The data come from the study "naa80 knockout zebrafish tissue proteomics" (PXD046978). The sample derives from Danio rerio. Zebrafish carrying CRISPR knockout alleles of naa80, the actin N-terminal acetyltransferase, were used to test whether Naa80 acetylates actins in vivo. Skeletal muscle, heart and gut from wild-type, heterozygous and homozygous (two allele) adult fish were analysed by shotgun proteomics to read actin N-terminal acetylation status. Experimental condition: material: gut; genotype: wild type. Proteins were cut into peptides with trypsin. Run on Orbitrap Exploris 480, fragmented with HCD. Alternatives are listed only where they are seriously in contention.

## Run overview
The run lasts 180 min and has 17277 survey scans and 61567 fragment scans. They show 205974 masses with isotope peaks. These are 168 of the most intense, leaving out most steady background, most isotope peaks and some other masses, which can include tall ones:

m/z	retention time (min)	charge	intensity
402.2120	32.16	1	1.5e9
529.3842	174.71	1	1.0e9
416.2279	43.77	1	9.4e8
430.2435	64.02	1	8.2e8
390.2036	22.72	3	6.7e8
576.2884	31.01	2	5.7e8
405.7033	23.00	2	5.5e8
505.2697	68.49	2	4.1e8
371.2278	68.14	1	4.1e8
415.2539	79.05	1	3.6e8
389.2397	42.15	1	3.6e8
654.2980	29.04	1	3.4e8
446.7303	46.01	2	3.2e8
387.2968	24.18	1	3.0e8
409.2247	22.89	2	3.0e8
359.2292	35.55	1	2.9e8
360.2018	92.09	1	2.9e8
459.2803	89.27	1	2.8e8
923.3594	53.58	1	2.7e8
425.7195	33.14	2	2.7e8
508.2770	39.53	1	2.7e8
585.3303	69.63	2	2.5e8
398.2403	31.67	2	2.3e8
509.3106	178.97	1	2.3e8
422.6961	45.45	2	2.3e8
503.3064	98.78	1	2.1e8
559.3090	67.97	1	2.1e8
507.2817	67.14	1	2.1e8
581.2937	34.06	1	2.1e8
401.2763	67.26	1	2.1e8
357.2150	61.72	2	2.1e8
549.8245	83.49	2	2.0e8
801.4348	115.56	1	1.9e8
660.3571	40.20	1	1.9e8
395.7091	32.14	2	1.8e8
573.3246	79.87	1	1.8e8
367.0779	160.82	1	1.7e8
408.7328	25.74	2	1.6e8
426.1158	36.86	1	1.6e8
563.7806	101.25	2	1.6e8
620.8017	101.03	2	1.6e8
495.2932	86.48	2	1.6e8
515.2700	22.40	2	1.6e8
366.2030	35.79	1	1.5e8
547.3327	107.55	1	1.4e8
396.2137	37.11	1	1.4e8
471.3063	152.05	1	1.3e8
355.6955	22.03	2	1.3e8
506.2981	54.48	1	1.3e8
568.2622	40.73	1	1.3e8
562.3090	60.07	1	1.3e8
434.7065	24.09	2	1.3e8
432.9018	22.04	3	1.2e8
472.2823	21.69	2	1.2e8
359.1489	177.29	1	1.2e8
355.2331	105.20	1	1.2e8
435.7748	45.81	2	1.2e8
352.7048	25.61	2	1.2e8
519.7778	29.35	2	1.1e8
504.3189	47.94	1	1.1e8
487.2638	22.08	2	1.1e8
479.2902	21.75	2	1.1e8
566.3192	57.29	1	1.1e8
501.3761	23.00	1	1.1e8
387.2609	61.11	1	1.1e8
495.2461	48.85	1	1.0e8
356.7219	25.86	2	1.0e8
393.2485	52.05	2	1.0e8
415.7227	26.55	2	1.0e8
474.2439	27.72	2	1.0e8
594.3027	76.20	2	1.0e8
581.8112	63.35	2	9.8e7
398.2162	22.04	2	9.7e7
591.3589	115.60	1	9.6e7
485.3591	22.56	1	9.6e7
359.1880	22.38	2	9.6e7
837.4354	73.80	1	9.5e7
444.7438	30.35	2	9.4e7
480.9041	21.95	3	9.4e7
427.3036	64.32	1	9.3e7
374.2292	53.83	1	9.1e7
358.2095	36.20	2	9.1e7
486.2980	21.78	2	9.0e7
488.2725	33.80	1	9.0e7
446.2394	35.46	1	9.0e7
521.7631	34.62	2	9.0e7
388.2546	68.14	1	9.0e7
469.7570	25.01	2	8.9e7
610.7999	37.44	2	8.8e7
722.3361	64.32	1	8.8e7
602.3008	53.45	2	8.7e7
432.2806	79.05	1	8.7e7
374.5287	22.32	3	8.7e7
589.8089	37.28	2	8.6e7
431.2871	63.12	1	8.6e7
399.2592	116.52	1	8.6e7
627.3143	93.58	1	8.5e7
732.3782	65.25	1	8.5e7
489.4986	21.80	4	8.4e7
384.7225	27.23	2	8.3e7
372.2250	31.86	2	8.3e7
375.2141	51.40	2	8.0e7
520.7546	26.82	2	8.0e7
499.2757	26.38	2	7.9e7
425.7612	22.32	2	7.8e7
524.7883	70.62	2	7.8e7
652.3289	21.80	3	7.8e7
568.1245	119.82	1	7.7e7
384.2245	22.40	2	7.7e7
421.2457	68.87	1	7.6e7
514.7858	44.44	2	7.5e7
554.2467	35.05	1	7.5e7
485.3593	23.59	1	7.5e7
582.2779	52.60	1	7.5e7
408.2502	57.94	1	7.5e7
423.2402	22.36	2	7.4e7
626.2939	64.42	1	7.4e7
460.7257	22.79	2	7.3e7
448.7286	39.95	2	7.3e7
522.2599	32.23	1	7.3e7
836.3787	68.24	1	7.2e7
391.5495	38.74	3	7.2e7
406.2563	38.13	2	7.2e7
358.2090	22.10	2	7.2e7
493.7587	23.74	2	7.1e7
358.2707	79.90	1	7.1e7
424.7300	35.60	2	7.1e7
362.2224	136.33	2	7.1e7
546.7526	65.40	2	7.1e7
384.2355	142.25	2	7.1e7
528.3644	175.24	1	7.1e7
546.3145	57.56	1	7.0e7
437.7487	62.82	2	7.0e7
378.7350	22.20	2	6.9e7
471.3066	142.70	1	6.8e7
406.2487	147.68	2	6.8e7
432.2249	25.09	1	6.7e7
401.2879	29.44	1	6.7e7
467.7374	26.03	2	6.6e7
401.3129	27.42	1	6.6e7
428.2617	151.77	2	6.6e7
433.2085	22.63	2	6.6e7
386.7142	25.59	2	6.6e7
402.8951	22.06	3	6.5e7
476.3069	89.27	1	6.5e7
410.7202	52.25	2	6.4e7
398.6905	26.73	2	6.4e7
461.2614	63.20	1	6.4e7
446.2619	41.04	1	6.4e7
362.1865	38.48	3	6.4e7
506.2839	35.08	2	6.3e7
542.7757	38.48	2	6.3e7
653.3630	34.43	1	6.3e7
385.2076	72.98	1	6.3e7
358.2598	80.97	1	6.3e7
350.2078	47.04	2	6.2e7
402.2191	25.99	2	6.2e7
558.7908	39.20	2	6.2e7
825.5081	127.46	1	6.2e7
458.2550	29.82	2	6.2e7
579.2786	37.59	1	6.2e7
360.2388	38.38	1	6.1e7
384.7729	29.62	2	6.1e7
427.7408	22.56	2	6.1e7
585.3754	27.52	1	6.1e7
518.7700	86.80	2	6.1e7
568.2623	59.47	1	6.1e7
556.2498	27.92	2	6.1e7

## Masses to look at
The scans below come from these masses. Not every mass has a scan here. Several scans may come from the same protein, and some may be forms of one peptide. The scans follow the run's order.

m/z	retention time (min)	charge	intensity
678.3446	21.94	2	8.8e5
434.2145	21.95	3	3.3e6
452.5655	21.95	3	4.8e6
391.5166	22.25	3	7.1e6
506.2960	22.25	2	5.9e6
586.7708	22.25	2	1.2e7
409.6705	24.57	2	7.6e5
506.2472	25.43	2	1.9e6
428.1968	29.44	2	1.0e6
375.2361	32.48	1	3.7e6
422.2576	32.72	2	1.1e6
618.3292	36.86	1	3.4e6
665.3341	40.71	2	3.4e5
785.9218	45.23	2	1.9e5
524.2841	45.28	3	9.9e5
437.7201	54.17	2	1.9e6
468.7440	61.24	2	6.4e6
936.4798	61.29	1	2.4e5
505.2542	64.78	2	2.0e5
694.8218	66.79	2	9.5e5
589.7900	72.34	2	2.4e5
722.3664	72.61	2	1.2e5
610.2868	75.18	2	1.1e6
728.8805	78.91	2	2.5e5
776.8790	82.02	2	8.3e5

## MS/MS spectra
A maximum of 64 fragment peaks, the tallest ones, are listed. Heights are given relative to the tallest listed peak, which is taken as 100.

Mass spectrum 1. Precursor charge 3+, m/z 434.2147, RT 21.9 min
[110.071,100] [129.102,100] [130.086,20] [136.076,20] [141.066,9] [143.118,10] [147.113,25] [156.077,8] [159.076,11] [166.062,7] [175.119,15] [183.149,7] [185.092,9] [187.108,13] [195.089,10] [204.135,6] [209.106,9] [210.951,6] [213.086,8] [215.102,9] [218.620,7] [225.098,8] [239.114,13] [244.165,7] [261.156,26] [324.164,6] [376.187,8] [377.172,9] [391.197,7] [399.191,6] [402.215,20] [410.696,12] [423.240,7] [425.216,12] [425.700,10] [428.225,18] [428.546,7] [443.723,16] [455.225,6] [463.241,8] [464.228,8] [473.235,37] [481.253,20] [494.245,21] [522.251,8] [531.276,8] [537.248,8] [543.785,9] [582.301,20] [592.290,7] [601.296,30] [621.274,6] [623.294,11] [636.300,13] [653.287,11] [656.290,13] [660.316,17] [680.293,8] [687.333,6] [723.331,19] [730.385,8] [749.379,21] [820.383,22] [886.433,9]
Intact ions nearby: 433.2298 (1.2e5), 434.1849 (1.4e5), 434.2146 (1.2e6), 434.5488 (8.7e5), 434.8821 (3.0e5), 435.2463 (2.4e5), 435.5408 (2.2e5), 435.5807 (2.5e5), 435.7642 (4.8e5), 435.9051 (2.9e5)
Fragment matches: 147.113: y1 +K, 204.135: y2 +G, 261.156: y3 +G, 376.187: y4 +D, 473.235: y5 +P, 636.300: y6 +Y, 723.331: y7 +S, 820.383: y8 +P, 410.696: y8++, 481.253: b4, 129.102: y1-H2O, 130.086: y1-NH3, 187.108: y2-NH3, 455.225: y5-H2O, 463.241: b4-H2O, 464.228: b4-NH3, 324.164: b6-H2O++, 110.071: Imm-H, 136.076: Imm-Y
ID: KNTHPSYPDGGK
Estimated probability: 99%
Competing matches: none found

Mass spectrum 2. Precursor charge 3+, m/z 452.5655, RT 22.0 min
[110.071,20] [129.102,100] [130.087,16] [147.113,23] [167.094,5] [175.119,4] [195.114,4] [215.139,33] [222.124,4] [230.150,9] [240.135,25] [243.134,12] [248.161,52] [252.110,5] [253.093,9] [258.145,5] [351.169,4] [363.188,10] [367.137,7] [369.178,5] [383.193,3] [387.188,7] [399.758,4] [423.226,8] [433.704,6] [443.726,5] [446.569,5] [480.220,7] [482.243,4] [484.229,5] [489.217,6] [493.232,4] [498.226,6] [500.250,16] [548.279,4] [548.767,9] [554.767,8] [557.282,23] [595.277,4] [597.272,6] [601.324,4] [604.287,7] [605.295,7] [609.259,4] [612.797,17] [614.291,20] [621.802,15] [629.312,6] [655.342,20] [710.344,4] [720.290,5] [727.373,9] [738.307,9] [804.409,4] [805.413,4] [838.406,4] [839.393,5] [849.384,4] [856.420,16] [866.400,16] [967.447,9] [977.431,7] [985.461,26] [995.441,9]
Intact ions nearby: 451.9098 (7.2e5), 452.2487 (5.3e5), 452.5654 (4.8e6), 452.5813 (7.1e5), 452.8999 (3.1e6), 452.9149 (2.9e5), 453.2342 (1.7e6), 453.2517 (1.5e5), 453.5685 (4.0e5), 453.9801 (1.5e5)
Fragment matches: 147.113: y1 +K, 248.161: y2 +T, 363.188: y3 +D, 500.250: y4 +H, 614.291: y5 +N, 727.373: y6 +I, 856.420: y7 +E, 985.461: y8 +E, 493.232: y8++, 557.282: y9++ +K, 621.802: y10++ +E, 243.134: b2 +IE, 629.312: b5 +KEE, 554.767: b9++, 605.295: b10++ +T, 129.102: y1-H2O, 130.087: y1-NH3, 230.150: y2-H2O, 710.344: y6-NH3, 838.406: y7-H2O, 839.393: y7-NH3, 967.447: y8-H2O, 484.229: y8-H2O++, 548.279: y9-H2O++, 548.767: y9-NH3++, 612.797: y10-H2O++, 215.139: a2, 601.324: a5, 240.135: int EK-H2O, 252.110: int NH, 253.093: int HD, 258.145: int EK, 367.137: int NHD, 369.178: int EKE-H2O, 387.188: int EKE, 480.220: int INHD, 110.071: Imm-H
ID: IEKEEINHDTK
Estimated probability: 99%
Competing matches: none found

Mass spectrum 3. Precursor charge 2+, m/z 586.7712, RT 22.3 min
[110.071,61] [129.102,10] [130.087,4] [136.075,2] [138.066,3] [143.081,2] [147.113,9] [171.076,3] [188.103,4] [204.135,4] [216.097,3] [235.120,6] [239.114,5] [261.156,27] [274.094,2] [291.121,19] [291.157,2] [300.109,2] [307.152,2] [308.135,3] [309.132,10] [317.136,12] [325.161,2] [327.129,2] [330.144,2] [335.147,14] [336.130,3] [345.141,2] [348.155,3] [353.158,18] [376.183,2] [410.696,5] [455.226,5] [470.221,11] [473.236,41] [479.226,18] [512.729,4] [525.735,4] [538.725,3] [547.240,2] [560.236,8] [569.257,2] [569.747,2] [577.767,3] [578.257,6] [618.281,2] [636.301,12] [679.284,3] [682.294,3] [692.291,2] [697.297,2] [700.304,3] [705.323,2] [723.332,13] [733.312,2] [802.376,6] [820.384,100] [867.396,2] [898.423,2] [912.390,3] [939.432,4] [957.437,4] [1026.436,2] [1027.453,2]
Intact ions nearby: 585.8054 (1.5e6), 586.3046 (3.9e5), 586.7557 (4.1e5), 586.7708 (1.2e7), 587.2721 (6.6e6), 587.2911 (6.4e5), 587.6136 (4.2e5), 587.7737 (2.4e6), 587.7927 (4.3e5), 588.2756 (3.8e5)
Against scan 1, the neutral mass is about 128.09 Da lighter. Recurring here: that scan's y2, y3, y4, y5, y6, y7, y8 and y8++. Shifted by that mass: that scan's b4 to 353.158 (b3 here).
Fragment matches: 147.113: y1 +K, 204.135: y2 +G, 261.156: y3 +G, 376.183: y4 +D, 473.236: y5 +P, 636.301: y6 +Y, 723.332: y7 +S, 820.384: y8 +P, 410.696: y8++, 957.437: y9 +H, 479.226: y9++, 216.097: b2 +NT, 353.158: b3 +H, 700.304: b6 +PSY, 912.390: b8 +PD, 1026.436: b10 +GG, 129.102: y1-H2O, 130.087: y1-NH3, 455.226: y5-H2O, 705.323: y7-H2O, 802.376: y8-H2O, 939.432: y9-H2O, 470.221: y9-H2O++, 335.147: b3-H2O, 336.130: b3-NH3, 682.294: b6-H2O, 188.103: a2, 325.161: a3, 577.767: parent-H2O++, 578.257: parent-NH3++, 235.120: int HP, 239.114: int TH, 327.129: int PDGG, 330.144: int PSY-H2O, 348.155: int PSY, 560.236: int PSYPD, 110.071: Imm-H, 136.075: Imm-Y
ID: NTHPSYPDGGK
Estimated probability: 99%
Competing matches: none found

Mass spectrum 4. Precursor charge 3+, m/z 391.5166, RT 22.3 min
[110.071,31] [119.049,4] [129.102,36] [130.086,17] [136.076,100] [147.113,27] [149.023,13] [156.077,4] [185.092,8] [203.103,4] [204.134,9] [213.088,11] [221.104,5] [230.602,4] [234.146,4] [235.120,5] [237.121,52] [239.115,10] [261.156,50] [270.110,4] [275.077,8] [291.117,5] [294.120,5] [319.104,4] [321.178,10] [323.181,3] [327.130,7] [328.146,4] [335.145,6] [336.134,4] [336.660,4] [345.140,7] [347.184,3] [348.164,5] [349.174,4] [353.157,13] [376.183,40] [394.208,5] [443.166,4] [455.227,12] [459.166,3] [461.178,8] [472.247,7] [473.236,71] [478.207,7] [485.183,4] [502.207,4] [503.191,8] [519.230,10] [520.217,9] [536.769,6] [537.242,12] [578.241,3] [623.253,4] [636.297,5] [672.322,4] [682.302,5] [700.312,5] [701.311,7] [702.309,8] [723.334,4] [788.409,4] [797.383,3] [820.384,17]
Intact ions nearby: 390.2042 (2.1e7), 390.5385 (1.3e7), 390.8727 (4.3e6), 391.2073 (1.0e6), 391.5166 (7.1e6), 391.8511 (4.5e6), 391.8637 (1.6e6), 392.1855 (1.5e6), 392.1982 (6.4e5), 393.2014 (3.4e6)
Same neutral mass as scan 3, in a different charge state and at about the same time. Recurring here: that scan's y1, y2, y3, y4, y5, y6, y7 and y8.
Fragment matches: 147.113: y1 +K, 204.134: y2 +G, 261.156: y3 +G, 376.183: y4 +D, 473.236: y5 +P, 237.121: y5++, 636.297: y6 +Y, 723.334: y7 +S, 820.384: y8 +P, 353.157: b3 +NTH, 537.242: b5 +PS, 700.312: b6 +Y, 129.102: y1-H2O, 130.086: y1-NH3, 455.227: y5-H2O, 335.145: b3-H2O, 336.134: b3-NH3, 519.230: b5-H2O, 520.217: b5-NH3, 185.092: int PS, 213.088: int PD, 221.104: int TH-H2O, 235.120: int HP, 239.115: int TH, 270.110: int PDG, 327.130: int PDGG, 110.071: Imm-H, 136.076: Imm-Y
ID: NTHPSYPDGGK
Estimated probability: 99%
Competing matches: none found

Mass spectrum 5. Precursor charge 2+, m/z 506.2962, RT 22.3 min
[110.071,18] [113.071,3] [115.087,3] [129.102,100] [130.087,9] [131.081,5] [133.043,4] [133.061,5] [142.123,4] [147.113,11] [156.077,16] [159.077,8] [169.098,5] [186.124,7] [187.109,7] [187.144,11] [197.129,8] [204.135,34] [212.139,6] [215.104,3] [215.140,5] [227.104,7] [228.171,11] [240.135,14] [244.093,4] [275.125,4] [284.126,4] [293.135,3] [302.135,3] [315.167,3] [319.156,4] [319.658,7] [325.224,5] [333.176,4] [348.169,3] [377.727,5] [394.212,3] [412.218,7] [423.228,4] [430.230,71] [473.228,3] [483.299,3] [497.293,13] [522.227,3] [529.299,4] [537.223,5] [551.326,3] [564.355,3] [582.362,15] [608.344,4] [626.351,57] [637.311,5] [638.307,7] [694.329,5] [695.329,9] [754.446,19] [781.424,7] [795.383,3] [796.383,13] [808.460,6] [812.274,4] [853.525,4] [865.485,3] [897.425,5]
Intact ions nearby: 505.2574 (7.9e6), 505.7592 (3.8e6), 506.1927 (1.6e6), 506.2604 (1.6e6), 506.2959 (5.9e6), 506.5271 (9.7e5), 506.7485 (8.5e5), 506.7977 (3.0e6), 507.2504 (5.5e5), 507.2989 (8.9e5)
Fragment matches: 147.113: y1 +K, 204.135: y2 +G, 333.176: y3 +E, 430.230: y4 +P, 529.299: y5 +V, 626.351: y6 +P, 754.446: y7 +K, 377.727: y7++, 159.077: b2 +GT, 582.362: b6, 808.460: b8 +PE, 865.485: b9 +G, 129.102: y1-H2O, 130.087: y1-NH3, 186.124: y2-H2O, 187.109: y2-NH3, 315.167: y3-H2O, 412.218: y4-H2O, 608.344: y6-H2O, 240.135: b3-H2O, 564.355: b6-H2O, 131.081: a2, 497.293: parent-H2O++, 197.129: int PV, 227.104: int PE, 228.171: int VK, 284.126: int PEG, 325.224: int VKP, 423.228: int PVPE
ID: GTVKPVPEGK
Estimated probability: 99%
Competing matches: none found

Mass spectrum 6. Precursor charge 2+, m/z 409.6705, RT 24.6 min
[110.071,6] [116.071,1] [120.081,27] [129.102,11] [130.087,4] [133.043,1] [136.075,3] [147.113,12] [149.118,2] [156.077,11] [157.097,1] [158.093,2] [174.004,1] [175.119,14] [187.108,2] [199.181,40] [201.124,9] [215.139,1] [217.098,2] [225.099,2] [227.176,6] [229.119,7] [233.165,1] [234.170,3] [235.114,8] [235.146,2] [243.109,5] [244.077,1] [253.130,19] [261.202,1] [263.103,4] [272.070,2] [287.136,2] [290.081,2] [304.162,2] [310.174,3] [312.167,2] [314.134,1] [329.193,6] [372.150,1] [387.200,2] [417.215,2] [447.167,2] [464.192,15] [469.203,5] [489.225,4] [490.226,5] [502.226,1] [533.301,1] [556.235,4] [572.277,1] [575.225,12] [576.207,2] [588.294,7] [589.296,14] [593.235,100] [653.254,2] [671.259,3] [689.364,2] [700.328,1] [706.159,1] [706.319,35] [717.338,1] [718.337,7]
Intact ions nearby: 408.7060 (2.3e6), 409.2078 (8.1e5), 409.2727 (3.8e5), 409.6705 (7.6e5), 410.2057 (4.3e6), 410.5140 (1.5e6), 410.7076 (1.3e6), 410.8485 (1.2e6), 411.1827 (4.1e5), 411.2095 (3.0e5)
Fragment matches: 156.077: y1 +H, 243.109: y2 +S, 372.150: y3 +E, 469.203: y4 +P, 556.235: y5 +S, 671.259: y6 +D, 263.103: b2 +FD, 225.099: y2-H2O, 653.254: y6-H2O, 110.071: Imm-H, 120.081: Imm-F
ID: FDSPESH
Estimated probability: 90%
Competing matches: none found

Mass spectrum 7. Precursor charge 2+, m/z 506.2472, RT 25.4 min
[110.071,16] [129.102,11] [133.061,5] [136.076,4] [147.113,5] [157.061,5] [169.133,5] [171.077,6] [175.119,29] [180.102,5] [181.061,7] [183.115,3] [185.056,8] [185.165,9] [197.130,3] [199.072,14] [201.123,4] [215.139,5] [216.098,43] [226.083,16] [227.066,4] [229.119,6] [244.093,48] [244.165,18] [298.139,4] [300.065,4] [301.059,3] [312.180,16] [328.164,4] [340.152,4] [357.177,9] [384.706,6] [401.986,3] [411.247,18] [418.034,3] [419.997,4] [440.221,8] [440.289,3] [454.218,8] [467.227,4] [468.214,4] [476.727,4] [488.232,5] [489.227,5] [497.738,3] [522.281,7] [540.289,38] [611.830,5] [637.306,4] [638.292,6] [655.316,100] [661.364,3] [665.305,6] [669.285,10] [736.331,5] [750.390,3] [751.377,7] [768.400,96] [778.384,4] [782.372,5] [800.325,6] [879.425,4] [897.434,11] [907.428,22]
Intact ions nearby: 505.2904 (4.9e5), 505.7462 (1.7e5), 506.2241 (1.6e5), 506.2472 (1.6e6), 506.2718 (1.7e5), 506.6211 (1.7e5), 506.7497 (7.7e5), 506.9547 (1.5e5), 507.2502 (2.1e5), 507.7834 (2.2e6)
Fragment matches: 175.119: y1 +R, 312.180: y2 +H, 411.247: y3 +V, 540.289: y4 +E, 655.316: y5 +D, 328.164: y5++, 768.400: y6 +L, 384.706: y6++, 244.093: b2 +NE, 357.177: b3 +L, 522.281: y4-H2O, 637.306: y5-H2O, 638.292: y5-NH3, 750.390: y6-H2O, 751.377: y6-NH3, 879.425: y7-H2O, 440.221: y7-H2O++, 226.083: b2-H2O, 227.066: b2-NH3, 340.152: b3-NH3, 216.098: a2, 497.738: parent-NH3++, 201.123: int LD-CO, 229.119: int LD, 110.071: Imm-H
ID: NELDEVHR
Estimated probability: 99%
Competing matches: none found

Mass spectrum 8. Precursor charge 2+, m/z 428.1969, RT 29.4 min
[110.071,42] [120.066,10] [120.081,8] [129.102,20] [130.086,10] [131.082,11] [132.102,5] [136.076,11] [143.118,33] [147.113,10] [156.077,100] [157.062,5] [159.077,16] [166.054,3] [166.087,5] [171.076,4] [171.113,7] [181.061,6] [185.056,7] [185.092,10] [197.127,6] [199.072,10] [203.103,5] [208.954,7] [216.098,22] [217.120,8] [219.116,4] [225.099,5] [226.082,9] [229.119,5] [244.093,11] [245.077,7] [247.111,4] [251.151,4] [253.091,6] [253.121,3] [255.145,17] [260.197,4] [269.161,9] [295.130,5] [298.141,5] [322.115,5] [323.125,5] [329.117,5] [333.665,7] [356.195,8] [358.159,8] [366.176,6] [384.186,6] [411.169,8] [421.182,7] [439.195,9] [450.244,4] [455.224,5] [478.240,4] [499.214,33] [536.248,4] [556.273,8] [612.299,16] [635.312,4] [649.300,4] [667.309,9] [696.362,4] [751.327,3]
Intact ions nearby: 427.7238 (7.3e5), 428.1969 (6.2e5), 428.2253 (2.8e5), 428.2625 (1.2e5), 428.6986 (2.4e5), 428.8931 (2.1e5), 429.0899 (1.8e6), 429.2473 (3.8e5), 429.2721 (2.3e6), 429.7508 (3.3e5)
Against scan 7, this peptide measures about 156.10 Da lighter. Recurring here: scan 7's b2. Moved by the same mass: that scan's y2 to 156.077 (y1 here), y3 to 255.145 (y2 here), y4 to 384.186 (y3 here), y5 to 499.214 (y4 here), y6 to 612.299 (y5 here).
Fragment matches: 156.077: y1 +H, 255.145: y2 +V, 384.186: y3 +E, 499.214: y4 +D, 612.299: y5 +L, 244.093: b2 +NE, 366.176: y3-H2O, 226.082: b2-H2O, 216.098: a2, 229.119: int LD, 245.077: int DE, 358.159: int ELD, 110.071: Imm-H
ID: NELDEVH
Estimated probability: 98%
Competing matches: none found

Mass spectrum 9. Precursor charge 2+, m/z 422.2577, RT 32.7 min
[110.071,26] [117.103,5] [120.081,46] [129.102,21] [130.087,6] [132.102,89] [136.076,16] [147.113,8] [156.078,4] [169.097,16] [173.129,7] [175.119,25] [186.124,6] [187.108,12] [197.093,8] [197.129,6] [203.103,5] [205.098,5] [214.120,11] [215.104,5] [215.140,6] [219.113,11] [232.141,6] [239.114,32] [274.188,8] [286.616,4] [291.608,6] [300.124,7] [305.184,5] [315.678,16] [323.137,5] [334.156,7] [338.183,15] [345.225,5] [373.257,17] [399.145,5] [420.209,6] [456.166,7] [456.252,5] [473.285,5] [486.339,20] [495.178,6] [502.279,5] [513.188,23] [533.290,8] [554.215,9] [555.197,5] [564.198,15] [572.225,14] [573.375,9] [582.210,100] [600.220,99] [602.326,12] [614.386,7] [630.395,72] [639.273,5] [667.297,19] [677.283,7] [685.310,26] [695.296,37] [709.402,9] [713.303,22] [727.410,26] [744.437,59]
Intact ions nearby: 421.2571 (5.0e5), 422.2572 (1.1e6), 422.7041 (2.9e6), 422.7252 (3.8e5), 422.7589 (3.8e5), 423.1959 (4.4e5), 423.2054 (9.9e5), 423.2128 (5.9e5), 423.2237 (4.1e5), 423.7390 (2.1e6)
Fragment matches: 175.119: y1 +R, 274.188: y2 +V, 373.257: y3 +V, 486.339: y4 +L, 573.375: y5 +S, 630.395: y6 +G, 744.437: y7 +N, 214.120: b2 +VN, 727.410: y7-NH3, 197.093: b2-NH3, 186.124: a2
ID: VNGSLVVR
Estimated probability: 99%
Competing matches: none found

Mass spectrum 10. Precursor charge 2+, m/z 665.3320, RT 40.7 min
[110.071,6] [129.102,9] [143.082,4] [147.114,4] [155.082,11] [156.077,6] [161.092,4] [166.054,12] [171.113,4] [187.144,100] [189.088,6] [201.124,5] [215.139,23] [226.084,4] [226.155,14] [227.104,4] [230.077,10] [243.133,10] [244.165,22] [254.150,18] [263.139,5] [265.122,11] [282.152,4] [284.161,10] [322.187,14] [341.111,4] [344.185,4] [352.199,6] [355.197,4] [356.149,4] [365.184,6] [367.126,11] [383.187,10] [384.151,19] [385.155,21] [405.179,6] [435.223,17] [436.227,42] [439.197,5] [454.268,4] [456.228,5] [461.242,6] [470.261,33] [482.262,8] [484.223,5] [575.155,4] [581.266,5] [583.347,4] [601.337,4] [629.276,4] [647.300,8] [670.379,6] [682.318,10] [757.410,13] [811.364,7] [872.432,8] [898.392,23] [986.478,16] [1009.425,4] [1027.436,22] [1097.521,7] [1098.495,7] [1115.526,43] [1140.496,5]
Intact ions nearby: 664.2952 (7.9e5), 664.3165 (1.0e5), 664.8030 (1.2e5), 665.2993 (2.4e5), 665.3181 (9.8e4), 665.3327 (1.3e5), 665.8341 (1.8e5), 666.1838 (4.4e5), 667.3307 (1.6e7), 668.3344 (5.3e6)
Fragment matches: 147.114: y1 +K, 244.165: y2 +P, 470.261: y4 +PE, 583.347: y5 +L, 670.379: y6 +S, 757.410: y7 +S, 872.432: y8 +D, 986.478: y9 +N, 1115.526: y10 +E, 215.139: b2 +TI, 344.185: b3 +E, 129.102: y1-H2O, 226.155: y2-H2O, 355.197: y3-H2O, 1097.521: y10-H2O, 1098.495: y10-NH3, 187.144: a2, 201.124: int SL, 227.104: int PE, 230.077: int ND, 243.133: int IE
ID: TIENDSSLPEPK
Estimated probability: 99%
Competing matches: none found

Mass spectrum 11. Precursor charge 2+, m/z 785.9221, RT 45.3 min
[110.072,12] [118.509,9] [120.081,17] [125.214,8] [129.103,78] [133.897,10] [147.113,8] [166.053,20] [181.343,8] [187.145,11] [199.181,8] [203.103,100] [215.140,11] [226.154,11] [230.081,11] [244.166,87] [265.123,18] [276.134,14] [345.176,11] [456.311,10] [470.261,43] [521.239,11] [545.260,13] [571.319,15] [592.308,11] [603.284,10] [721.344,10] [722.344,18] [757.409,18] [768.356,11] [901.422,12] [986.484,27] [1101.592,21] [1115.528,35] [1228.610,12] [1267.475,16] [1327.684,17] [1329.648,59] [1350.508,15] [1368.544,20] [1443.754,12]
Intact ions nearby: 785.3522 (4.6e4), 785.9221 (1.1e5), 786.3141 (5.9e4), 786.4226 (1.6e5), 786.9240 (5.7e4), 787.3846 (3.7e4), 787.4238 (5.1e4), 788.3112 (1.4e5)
Against scan 10, this peptide measures about 241.18 Da heavier. The peaks in common include that scan's y1, y2, y4, y7, y9 and y10. Shifted by that mass: scan 10's b2 to 456.311 (b4 here).
Fragment matches: 147.113: y1 +K, 244.166: y2 +P, 470.261: y4 +PE, 757.409: y7 +SSL, 986.484: y9 +ND, 1115.528: y10 +E, 1228.610: y11 +I, 1329.648: y12 +T, 456.311: b4, 1101.592: b10, 1327.684: b12 +PE, 129.103: y1-H2O, 226.154: y2-H2O
ID: KITIENDSSLPEPK
Estimated probability: 99%
Competing matches: none found

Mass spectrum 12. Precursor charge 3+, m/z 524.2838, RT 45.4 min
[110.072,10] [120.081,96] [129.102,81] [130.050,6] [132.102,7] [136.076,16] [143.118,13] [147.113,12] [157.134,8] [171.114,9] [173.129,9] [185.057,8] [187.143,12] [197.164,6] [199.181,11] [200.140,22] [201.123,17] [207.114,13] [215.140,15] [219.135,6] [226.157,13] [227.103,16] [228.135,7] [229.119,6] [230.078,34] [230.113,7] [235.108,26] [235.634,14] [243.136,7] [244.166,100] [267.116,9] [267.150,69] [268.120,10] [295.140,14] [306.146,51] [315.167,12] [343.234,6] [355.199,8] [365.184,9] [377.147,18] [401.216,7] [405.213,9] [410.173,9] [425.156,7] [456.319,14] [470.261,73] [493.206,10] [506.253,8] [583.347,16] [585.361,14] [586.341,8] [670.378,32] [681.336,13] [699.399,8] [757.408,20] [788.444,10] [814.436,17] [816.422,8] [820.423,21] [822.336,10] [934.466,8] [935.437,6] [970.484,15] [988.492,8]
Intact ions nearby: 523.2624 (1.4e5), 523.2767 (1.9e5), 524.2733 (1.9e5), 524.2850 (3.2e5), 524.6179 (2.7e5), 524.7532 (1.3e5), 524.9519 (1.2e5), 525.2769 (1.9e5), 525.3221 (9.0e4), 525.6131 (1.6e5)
The same neutral mass as scan 11, at another charge and at about the same time. The peaks in common include scan 11's b4, y1, y2, y4 and y7.
Fragment matches: 147.113: y1 +K, 244.166: y2 +P, 470.261: y4 +PE, 235.634: y4++, 583.347: y5 +L, 670.378: y6 +S, 757.408: y7 +S, 343.234: b3 +KIT, 456.319: b4 +I, 585.361: b5 +E, 699.399: b6 +N, 814.436: b7 +D, 988.492: b9 +SS, 129.102: y1-H2O, 226.157: y2-H2O, 355.199: y3-H2O, 970.484: b9-H2O
ID: KITIENDSSLPEPK
Estimated probability: 99%
Competing matches: none found

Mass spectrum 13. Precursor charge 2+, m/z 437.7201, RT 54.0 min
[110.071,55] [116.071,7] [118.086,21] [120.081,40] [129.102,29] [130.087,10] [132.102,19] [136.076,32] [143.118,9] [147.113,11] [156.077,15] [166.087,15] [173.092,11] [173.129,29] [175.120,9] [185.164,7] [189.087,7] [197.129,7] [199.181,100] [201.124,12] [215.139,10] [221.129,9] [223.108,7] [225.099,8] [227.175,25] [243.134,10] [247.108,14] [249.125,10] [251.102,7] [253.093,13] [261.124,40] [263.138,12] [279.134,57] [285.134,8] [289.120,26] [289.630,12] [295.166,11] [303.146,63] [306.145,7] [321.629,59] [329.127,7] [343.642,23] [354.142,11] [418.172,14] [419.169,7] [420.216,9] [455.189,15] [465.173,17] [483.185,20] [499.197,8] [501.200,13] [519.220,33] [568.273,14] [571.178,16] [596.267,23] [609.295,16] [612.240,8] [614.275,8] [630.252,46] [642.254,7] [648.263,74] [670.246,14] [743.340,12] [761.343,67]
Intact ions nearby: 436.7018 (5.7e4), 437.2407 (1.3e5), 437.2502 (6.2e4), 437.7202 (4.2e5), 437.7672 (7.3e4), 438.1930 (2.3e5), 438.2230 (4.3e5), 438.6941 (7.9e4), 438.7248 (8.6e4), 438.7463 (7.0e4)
Fragment matches: 166.087: y1 +F, 303.146: y2 +H, 418.172: y3 +D, 519.220: y4 +T, 648.263: y5 +E, 761.343: y6 +L, 227.175: b2 +IL, 285.134: y2-H2O, 630.252: y5-H2O, 743.340: y6-H2O, 199.181: a2, 215.139: int LE-CO, 225.099: int DH-CO, 243.134: int LE, 253.093: int DH, 354.142: int TDH, 483.185: int ETDH, 110.071: Imm-H, 120.081: Imm-F
ID: ILETDHF
Estimated probability: 99%
Competing matches: none found

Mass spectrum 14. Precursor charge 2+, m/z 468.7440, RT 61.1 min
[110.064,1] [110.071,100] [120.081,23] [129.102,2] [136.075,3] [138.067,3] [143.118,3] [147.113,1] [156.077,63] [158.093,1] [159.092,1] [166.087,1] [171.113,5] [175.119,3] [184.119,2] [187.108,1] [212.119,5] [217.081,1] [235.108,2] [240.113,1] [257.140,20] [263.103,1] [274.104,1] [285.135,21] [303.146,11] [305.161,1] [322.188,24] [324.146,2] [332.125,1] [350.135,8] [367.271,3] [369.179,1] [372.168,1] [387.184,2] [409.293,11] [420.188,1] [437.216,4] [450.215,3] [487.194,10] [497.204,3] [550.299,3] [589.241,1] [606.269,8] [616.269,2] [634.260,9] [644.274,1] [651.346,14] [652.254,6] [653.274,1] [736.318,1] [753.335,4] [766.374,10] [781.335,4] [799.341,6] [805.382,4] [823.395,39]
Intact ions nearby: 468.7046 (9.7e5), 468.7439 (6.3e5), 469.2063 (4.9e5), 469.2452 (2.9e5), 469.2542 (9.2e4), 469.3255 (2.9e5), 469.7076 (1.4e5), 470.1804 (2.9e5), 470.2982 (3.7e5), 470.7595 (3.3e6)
Fragment matches: 175.119: y1 +R, 322.188: y2 +F, 437.216: y3 +D, 550.299: y4 +I, 651.346: y5 +T, 766.374: y6 +D, 823.395: y7 +G, 171.113: b2 +IG, 387.184: b4 +DT, 158.093: y1-NH3, 305.161: y2-NH3, 420.188: y3-NH3, 805.382: y7-H2O, 369.179: b4-H2O, 143.118: a2, 274.104: int GDT, 120.081: Imm-F
ID: IGDTIDFR
Estimated probability: 99%
Competing matches: none found

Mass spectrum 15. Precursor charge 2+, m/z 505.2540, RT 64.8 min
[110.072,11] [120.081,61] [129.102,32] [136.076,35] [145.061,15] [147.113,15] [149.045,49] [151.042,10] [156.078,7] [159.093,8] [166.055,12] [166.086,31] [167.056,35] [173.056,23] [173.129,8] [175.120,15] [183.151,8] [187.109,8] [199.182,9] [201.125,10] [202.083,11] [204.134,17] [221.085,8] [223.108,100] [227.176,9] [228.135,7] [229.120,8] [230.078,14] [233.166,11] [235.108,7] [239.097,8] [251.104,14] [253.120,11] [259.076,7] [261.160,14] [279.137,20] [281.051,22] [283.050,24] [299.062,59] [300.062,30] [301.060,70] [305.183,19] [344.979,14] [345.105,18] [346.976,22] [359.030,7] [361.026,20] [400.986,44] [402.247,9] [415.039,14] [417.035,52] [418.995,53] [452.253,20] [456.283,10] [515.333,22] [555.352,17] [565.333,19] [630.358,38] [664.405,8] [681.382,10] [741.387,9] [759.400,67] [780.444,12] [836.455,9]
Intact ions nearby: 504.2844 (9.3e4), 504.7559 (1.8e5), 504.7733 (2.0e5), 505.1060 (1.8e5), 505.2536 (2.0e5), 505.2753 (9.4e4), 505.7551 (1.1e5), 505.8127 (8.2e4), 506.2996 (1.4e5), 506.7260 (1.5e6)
Fragment matches: 175.120: y1 +R, 402.247: y3 +LN, 515.333: y4 +L, 630.358: y5 +D, 759.400: y6 +E, 251.104: b2 +SY, 741.387: y6-H2O, 223.108: a2, 136.076: Imm-Y
ID: SYEDLLNR
Estimated probability: 99%
Competing matches: none found

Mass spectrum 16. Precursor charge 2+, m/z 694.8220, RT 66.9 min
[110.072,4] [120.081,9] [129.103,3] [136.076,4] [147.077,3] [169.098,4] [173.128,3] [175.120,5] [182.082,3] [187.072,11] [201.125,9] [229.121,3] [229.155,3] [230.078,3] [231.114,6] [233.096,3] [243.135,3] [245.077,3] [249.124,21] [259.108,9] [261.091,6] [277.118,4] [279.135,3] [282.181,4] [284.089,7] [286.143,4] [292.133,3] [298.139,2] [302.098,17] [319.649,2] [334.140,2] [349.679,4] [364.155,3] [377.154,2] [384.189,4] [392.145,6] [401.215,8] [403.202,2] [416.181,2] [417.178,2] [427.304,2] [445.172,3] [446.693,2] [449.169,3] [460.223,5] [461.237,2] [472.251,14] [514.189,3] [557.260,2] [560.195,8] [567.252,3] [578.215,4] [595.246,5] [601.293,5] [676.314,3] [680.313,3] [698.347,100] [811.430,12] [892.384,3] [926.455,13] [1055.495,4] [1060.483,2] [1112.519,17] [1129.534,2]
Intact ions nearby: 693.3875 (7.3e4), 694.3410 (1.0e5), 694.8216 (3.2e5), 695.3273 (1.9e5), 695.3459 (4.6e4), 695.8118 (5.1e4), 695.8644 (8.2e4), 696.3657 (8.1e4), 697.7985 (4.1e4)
Fragment matches: 175.120: y1 +R, 401.215: y3 +PE, 472.251: y4 +A, 601.293: y5 +E, 698.347: y6 +P, 349.679: y6++, 811.430: y7 +I, 926.455: y8 +D, 1055.495: y9 +E, 1112.519: y10 +G, 277.118: b2 +EF, 334.140: b3 +G, 578.215: b5 +ED, 384.189: y3-NH3, 259.108: b2-H2O, 445.172: b4-H2O, 560.195: b5-H2O, 249.124: a2, 169.098: int AP, 187.072: int GE, 245.077: int ED, 284.089: int GED-H2O, 298.139: int PEA, 302.098: int GED, 449.169: int FGED, 120.081: Imm-F
ID: EFGEDIPEAPER
Estimated probability: 99%
Competing matches: none found

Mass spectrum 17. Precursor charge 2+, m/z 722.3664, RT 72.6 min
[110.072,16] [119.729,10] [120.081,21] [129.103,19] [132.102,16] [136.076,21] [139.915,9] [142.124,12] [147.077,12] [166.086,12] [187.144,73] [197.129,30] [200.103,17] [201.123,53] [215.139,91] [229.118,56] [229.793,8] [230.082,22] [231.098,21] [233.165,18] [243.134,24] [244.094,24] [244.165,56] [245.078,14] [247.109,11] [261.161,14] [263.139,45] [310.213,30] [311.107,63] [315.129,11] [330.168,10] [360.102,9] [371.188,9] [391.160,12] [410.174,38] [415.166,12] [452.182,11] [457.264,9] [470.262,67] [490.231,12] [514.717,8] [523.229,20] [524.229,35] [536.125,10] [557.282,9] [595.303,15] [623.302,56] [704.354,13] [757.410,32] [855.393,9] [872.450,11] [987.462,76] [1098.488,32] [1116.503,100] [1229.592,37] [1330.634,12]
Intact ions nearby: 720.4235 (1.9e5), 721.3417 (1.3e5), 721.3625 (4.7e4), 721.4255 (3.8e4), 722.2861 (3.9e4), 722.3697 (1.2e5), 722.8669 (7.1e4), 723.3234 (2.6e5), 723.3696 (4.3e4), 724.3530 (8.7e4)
Against scan 10, this peptide measures about 114.07 Da heavier. Recurring here: that scan's y2, y4 and y7. Moved by the same mass: that scan's y10 to 1229.592 (y11 here).
Fragment matches: 244.165: y2 +PK, 470.262: y4 +PE, 757.410: y7 +SSL, 987.462: y9 +N(+0.98)D, 1116.503: y10 +E, 1229.592: y11 +I, 1330.634: y12 +T, 215.139: b2 +IT, 457.264: b4 +IE, 129.103: y1-H2O, 1098.488: y10-H2O, 197.129: b2-H2O, 310.213: b3-H2O, 187.144: a2, 201.123: int SL, 243.134: int IE, 245.078: int EN(+0.98), 360.102: int EN(+0.98)D
ID: ITIEN(+0.98)DSSLPEPK
Estimated probability: 98%
Competing matches: none found

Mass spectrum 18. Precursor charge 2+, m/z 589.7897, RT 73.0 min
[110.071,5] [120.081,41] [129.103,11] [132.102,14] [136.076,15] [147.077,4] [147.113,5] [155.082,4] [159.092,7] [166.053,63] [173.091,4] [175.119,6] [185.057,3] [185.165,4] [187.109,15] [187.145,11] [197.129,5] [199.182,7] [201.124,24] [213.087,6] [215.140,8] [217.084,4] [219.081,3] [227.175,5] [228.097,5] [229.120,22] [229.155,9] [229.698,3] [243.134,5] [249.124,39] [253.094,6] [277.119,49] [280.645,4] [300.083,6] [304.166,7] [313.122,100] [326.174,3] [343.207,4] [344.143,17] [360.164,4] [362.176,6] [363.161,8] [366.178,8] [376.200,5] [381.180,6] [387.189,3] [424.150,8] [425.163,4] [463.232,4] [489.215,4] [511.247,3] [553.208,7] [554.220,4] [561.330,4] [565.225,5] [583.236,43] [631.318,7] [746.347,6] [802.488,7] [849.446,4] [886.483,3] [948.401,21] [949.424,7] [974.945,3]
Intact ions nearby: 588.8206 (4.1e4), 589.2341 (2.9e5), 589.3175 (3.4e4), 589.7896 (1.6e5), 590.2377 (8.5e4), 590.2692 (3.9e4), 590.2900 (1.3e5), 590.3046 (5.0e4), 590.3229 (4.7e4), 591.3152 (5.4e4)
Fragment matches: 132.102: y1 +L, 253.094: b2 +DH, 366.178: b3 +L, 463.232: b4 +P, 280.645: b5++ +P, 631.318: b6 +A, 746.347: b7 +D, 948.401: b9 +SD, 110.071: Imm-H
ID: DHLPPADSDVL
Estimated probability: 90%
Competing matches: none found

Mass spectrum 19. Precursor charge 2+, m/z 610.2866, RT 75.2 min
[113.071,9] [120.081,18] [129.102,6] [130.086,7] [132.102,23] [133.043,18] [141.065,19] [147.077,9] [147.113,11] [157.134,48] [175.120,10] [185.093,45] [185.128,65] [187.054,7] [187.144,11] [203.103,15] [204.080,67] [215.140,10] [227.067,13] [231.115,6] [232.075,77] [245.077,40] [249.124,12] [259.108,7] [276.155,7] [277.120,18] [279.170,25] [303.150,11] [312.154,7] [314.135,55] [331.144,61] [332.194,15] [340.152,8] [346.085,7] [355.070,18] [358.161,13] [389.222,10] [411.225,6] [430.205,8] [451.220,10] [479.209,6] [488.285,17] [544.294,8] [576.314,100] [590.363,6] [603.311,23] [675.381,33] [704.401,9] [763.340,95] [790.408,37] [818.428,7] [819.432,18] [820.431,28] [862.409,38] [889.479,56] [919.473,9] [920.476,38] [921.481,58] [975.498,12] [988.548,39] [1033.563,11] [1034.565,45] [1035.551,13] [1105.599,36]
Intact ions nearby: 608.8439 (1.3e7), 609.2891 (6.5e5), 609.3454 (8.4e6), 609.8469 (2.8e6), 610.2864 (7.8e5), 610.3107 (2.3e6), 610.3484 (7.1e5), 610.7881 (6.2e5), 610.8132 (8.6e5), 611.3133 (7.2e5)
Fragment matches: 175.120: y1 +R, 488.285: y4 +VVD, 603.311: y5 +D, 763.340: y6 +C(+57.02), 862.409: y7 +V, 975.498: y8 +L, 245.077: b2 +ED, 358.161: b3 +L, 227.067: b2-H2O, 340.152: b3-H2O, 133.043: Imm-C(cam)
ID: EDLVC(+57.02)DVVDR
Estimated probability: 99%
Competing matches: none found

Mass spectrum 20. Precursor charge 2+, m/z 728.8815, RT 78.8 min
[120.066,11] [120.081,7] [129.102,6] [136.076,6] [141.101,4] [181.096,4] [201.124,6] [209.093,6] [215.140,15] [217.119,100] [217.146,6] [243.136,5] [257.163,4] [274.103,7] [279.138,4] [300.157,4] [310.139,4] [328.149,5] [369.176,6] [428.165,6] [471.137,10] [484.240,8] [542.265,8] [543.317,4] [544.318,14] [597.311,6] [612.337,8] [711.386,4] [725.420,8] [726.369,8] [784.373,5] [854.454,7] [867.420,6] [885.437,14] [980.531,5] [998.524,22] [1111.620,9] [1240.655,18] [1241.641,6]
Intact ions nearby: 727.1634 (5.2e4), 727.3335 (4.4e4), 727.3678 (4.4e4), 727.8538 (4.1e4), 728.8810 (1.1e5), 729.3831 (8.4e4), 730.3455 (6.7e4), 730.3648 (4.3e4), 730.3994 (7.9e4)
Fragment matches: 120.066: y1 +T, 217.119: y2 +P, 274.103: b3 +DGT, 612.337: b6 +LKP, 784.373: b8 +GD, 885.437: b9 +T, 998.524: b10 +I, 1111.620: b11 +I, 1240.655: b12 +E, 328.149: y3-H2O, 369.176: b4-H2O, 867.420: b9-H2O, 215.140: int TL, 243.136: int IE, 484.240: int PGDTI
ID: DGTLKPGDTIIEPT
Estimated probability: 99%
Competing matches: none found

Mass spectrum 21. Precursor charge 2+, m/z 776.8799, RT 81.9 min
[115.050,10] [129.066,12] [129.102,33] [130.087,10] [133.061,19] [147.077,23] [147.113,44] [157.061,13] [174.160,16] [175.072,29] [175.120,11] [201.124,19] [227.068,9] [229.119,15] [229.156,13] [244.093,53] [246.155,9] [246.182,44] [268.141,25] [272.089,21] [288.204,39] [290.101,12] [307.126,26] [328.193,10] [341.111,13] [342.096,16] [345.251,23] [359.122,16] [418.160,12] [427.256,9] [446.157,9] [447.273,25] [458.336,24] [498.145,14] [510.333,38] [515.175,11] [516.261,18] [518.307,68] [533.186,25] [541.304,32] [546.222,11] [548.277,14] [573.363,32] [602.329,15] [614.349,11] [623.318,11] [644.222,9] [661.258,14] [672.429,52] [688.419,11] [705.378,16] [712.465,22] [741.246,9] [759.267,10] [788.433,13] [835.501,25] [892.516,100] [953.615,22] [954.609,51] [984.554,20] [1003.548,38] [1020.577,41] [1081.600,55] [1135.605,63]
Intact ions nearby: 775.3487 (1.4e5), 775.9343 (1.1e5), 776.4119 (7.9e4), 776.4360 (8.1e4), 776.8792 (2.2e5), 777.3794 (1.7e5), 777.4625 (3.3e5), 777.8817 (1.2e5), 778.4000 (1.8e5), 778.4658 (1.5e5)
Fragment matches: 147.113: y1 +K, 246.182: y2 +V, 345.251: y3 +V, 458.336: y4 +L, 573.363: y5 +D, 672.429: y6 +V, 835.501: y7 +Y, 892.516: y8 +G, 1020.577: y9 +Q, 1135.605: y10 +D, 175.072: b2 +SS, 290.101: b3 +D, 418.160: b4 +Q, 533.186: b5 +D, 129.102: y1-H2O, 130.087: y1-NH3, 229.156: y2-NH3, 1003.548: y9-NH3, 157.061: b2-H2O, 272.089: b3-H2O, 515.175: b5-H2O, 644.222: b6-NH3, 147.077: a2, 201.124: int DL-CO, 229.119: int DL, 244.093: int DQ, 359.122: int DQD, 427.256: int VDLV, 446.157: int SDQD
ID: SSDQDQGYVDLVVK
Estimated probability: 99%
Competing matches: none found

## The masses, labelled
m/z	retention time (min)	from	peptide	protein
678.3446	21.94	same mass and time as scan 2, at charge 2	IEKEEINHDTK	cyb5r2
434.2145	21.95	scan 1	KNTHPSYPDGGK	cyb5r2
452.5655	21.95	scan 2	IEKEEINHDTK	cyb5r2
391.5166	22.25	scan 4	NTHPSYPDGGK	cyb5r2
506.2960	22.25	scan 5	GTVKPVPEGK	nars1
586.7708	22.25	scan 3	NTHPSYPDGGK	cyb5r2
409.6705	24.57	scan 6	FDSPESH	cbsb
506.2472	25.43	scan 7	NELDEVHR	cyb5r2
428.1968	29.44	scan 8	NELDEVH	cyb5r2
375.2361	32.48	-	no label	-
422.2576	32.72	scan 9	VNGSLVVR	cyb5r2
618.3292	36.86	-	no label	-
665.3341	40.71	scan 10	TIENDSSLPEPK	nars1
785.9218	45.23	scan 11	KITIENDSSLPEPK	nars1
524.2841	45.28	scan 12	KITIENDSSLPEPK	nars1
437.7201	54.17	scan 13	ILETDHF	cbsb
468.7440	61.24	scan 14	IGDTIDFR	cyb5r2
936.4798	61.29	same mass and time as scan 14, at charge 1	IGDTIDFR	cyb5r2
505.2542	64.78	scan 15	SYEDLLNR	nars1
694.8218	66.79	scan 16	EFGEDIPEAPER	nars1
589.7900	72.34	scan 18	DHLPPADSDVL	cyb5r2
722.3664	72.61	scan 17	ITIEN(+0.98)DSSLPEPK	nars1
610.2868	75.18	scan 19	EDLVC(+57.02)DVVDR	nars1
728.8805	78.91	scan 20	DGTLKPGDTIIEPT	cbsb
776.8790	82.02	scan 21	SSDQDQGYVDLVVK	cyb5r2

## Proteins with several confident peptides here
- Scans 1, 2, 3, 4, 7, 8, 9, 14, 18 and 21: 9 peptides of NADH-cytochrome b5 reductase 2 (cyb5r2, Q0P487). These scans cover residues 56-66, 93-100, 106-119, 123-134, 144-151, 228-235 and 268-278 of its 309 residues.
- Scans 5, 10, 11, 12, 15, 16, 17 and 19: 7 peptides of Asparagine--tRNA ligase, cytoplasmic (nars1, A0A8N7TDX3). These scans cover residues 155-168, 238-247, 401-408, 410-419 and 469-480 of its 603 residues.
- Scans 6, 13 and 20: 3 peptides of Cystathionine beta-synthase (cbsb, A0A8M1N4Z7). These scans cover residues 168-181, 232-238 and 537-543 of its 597 residues.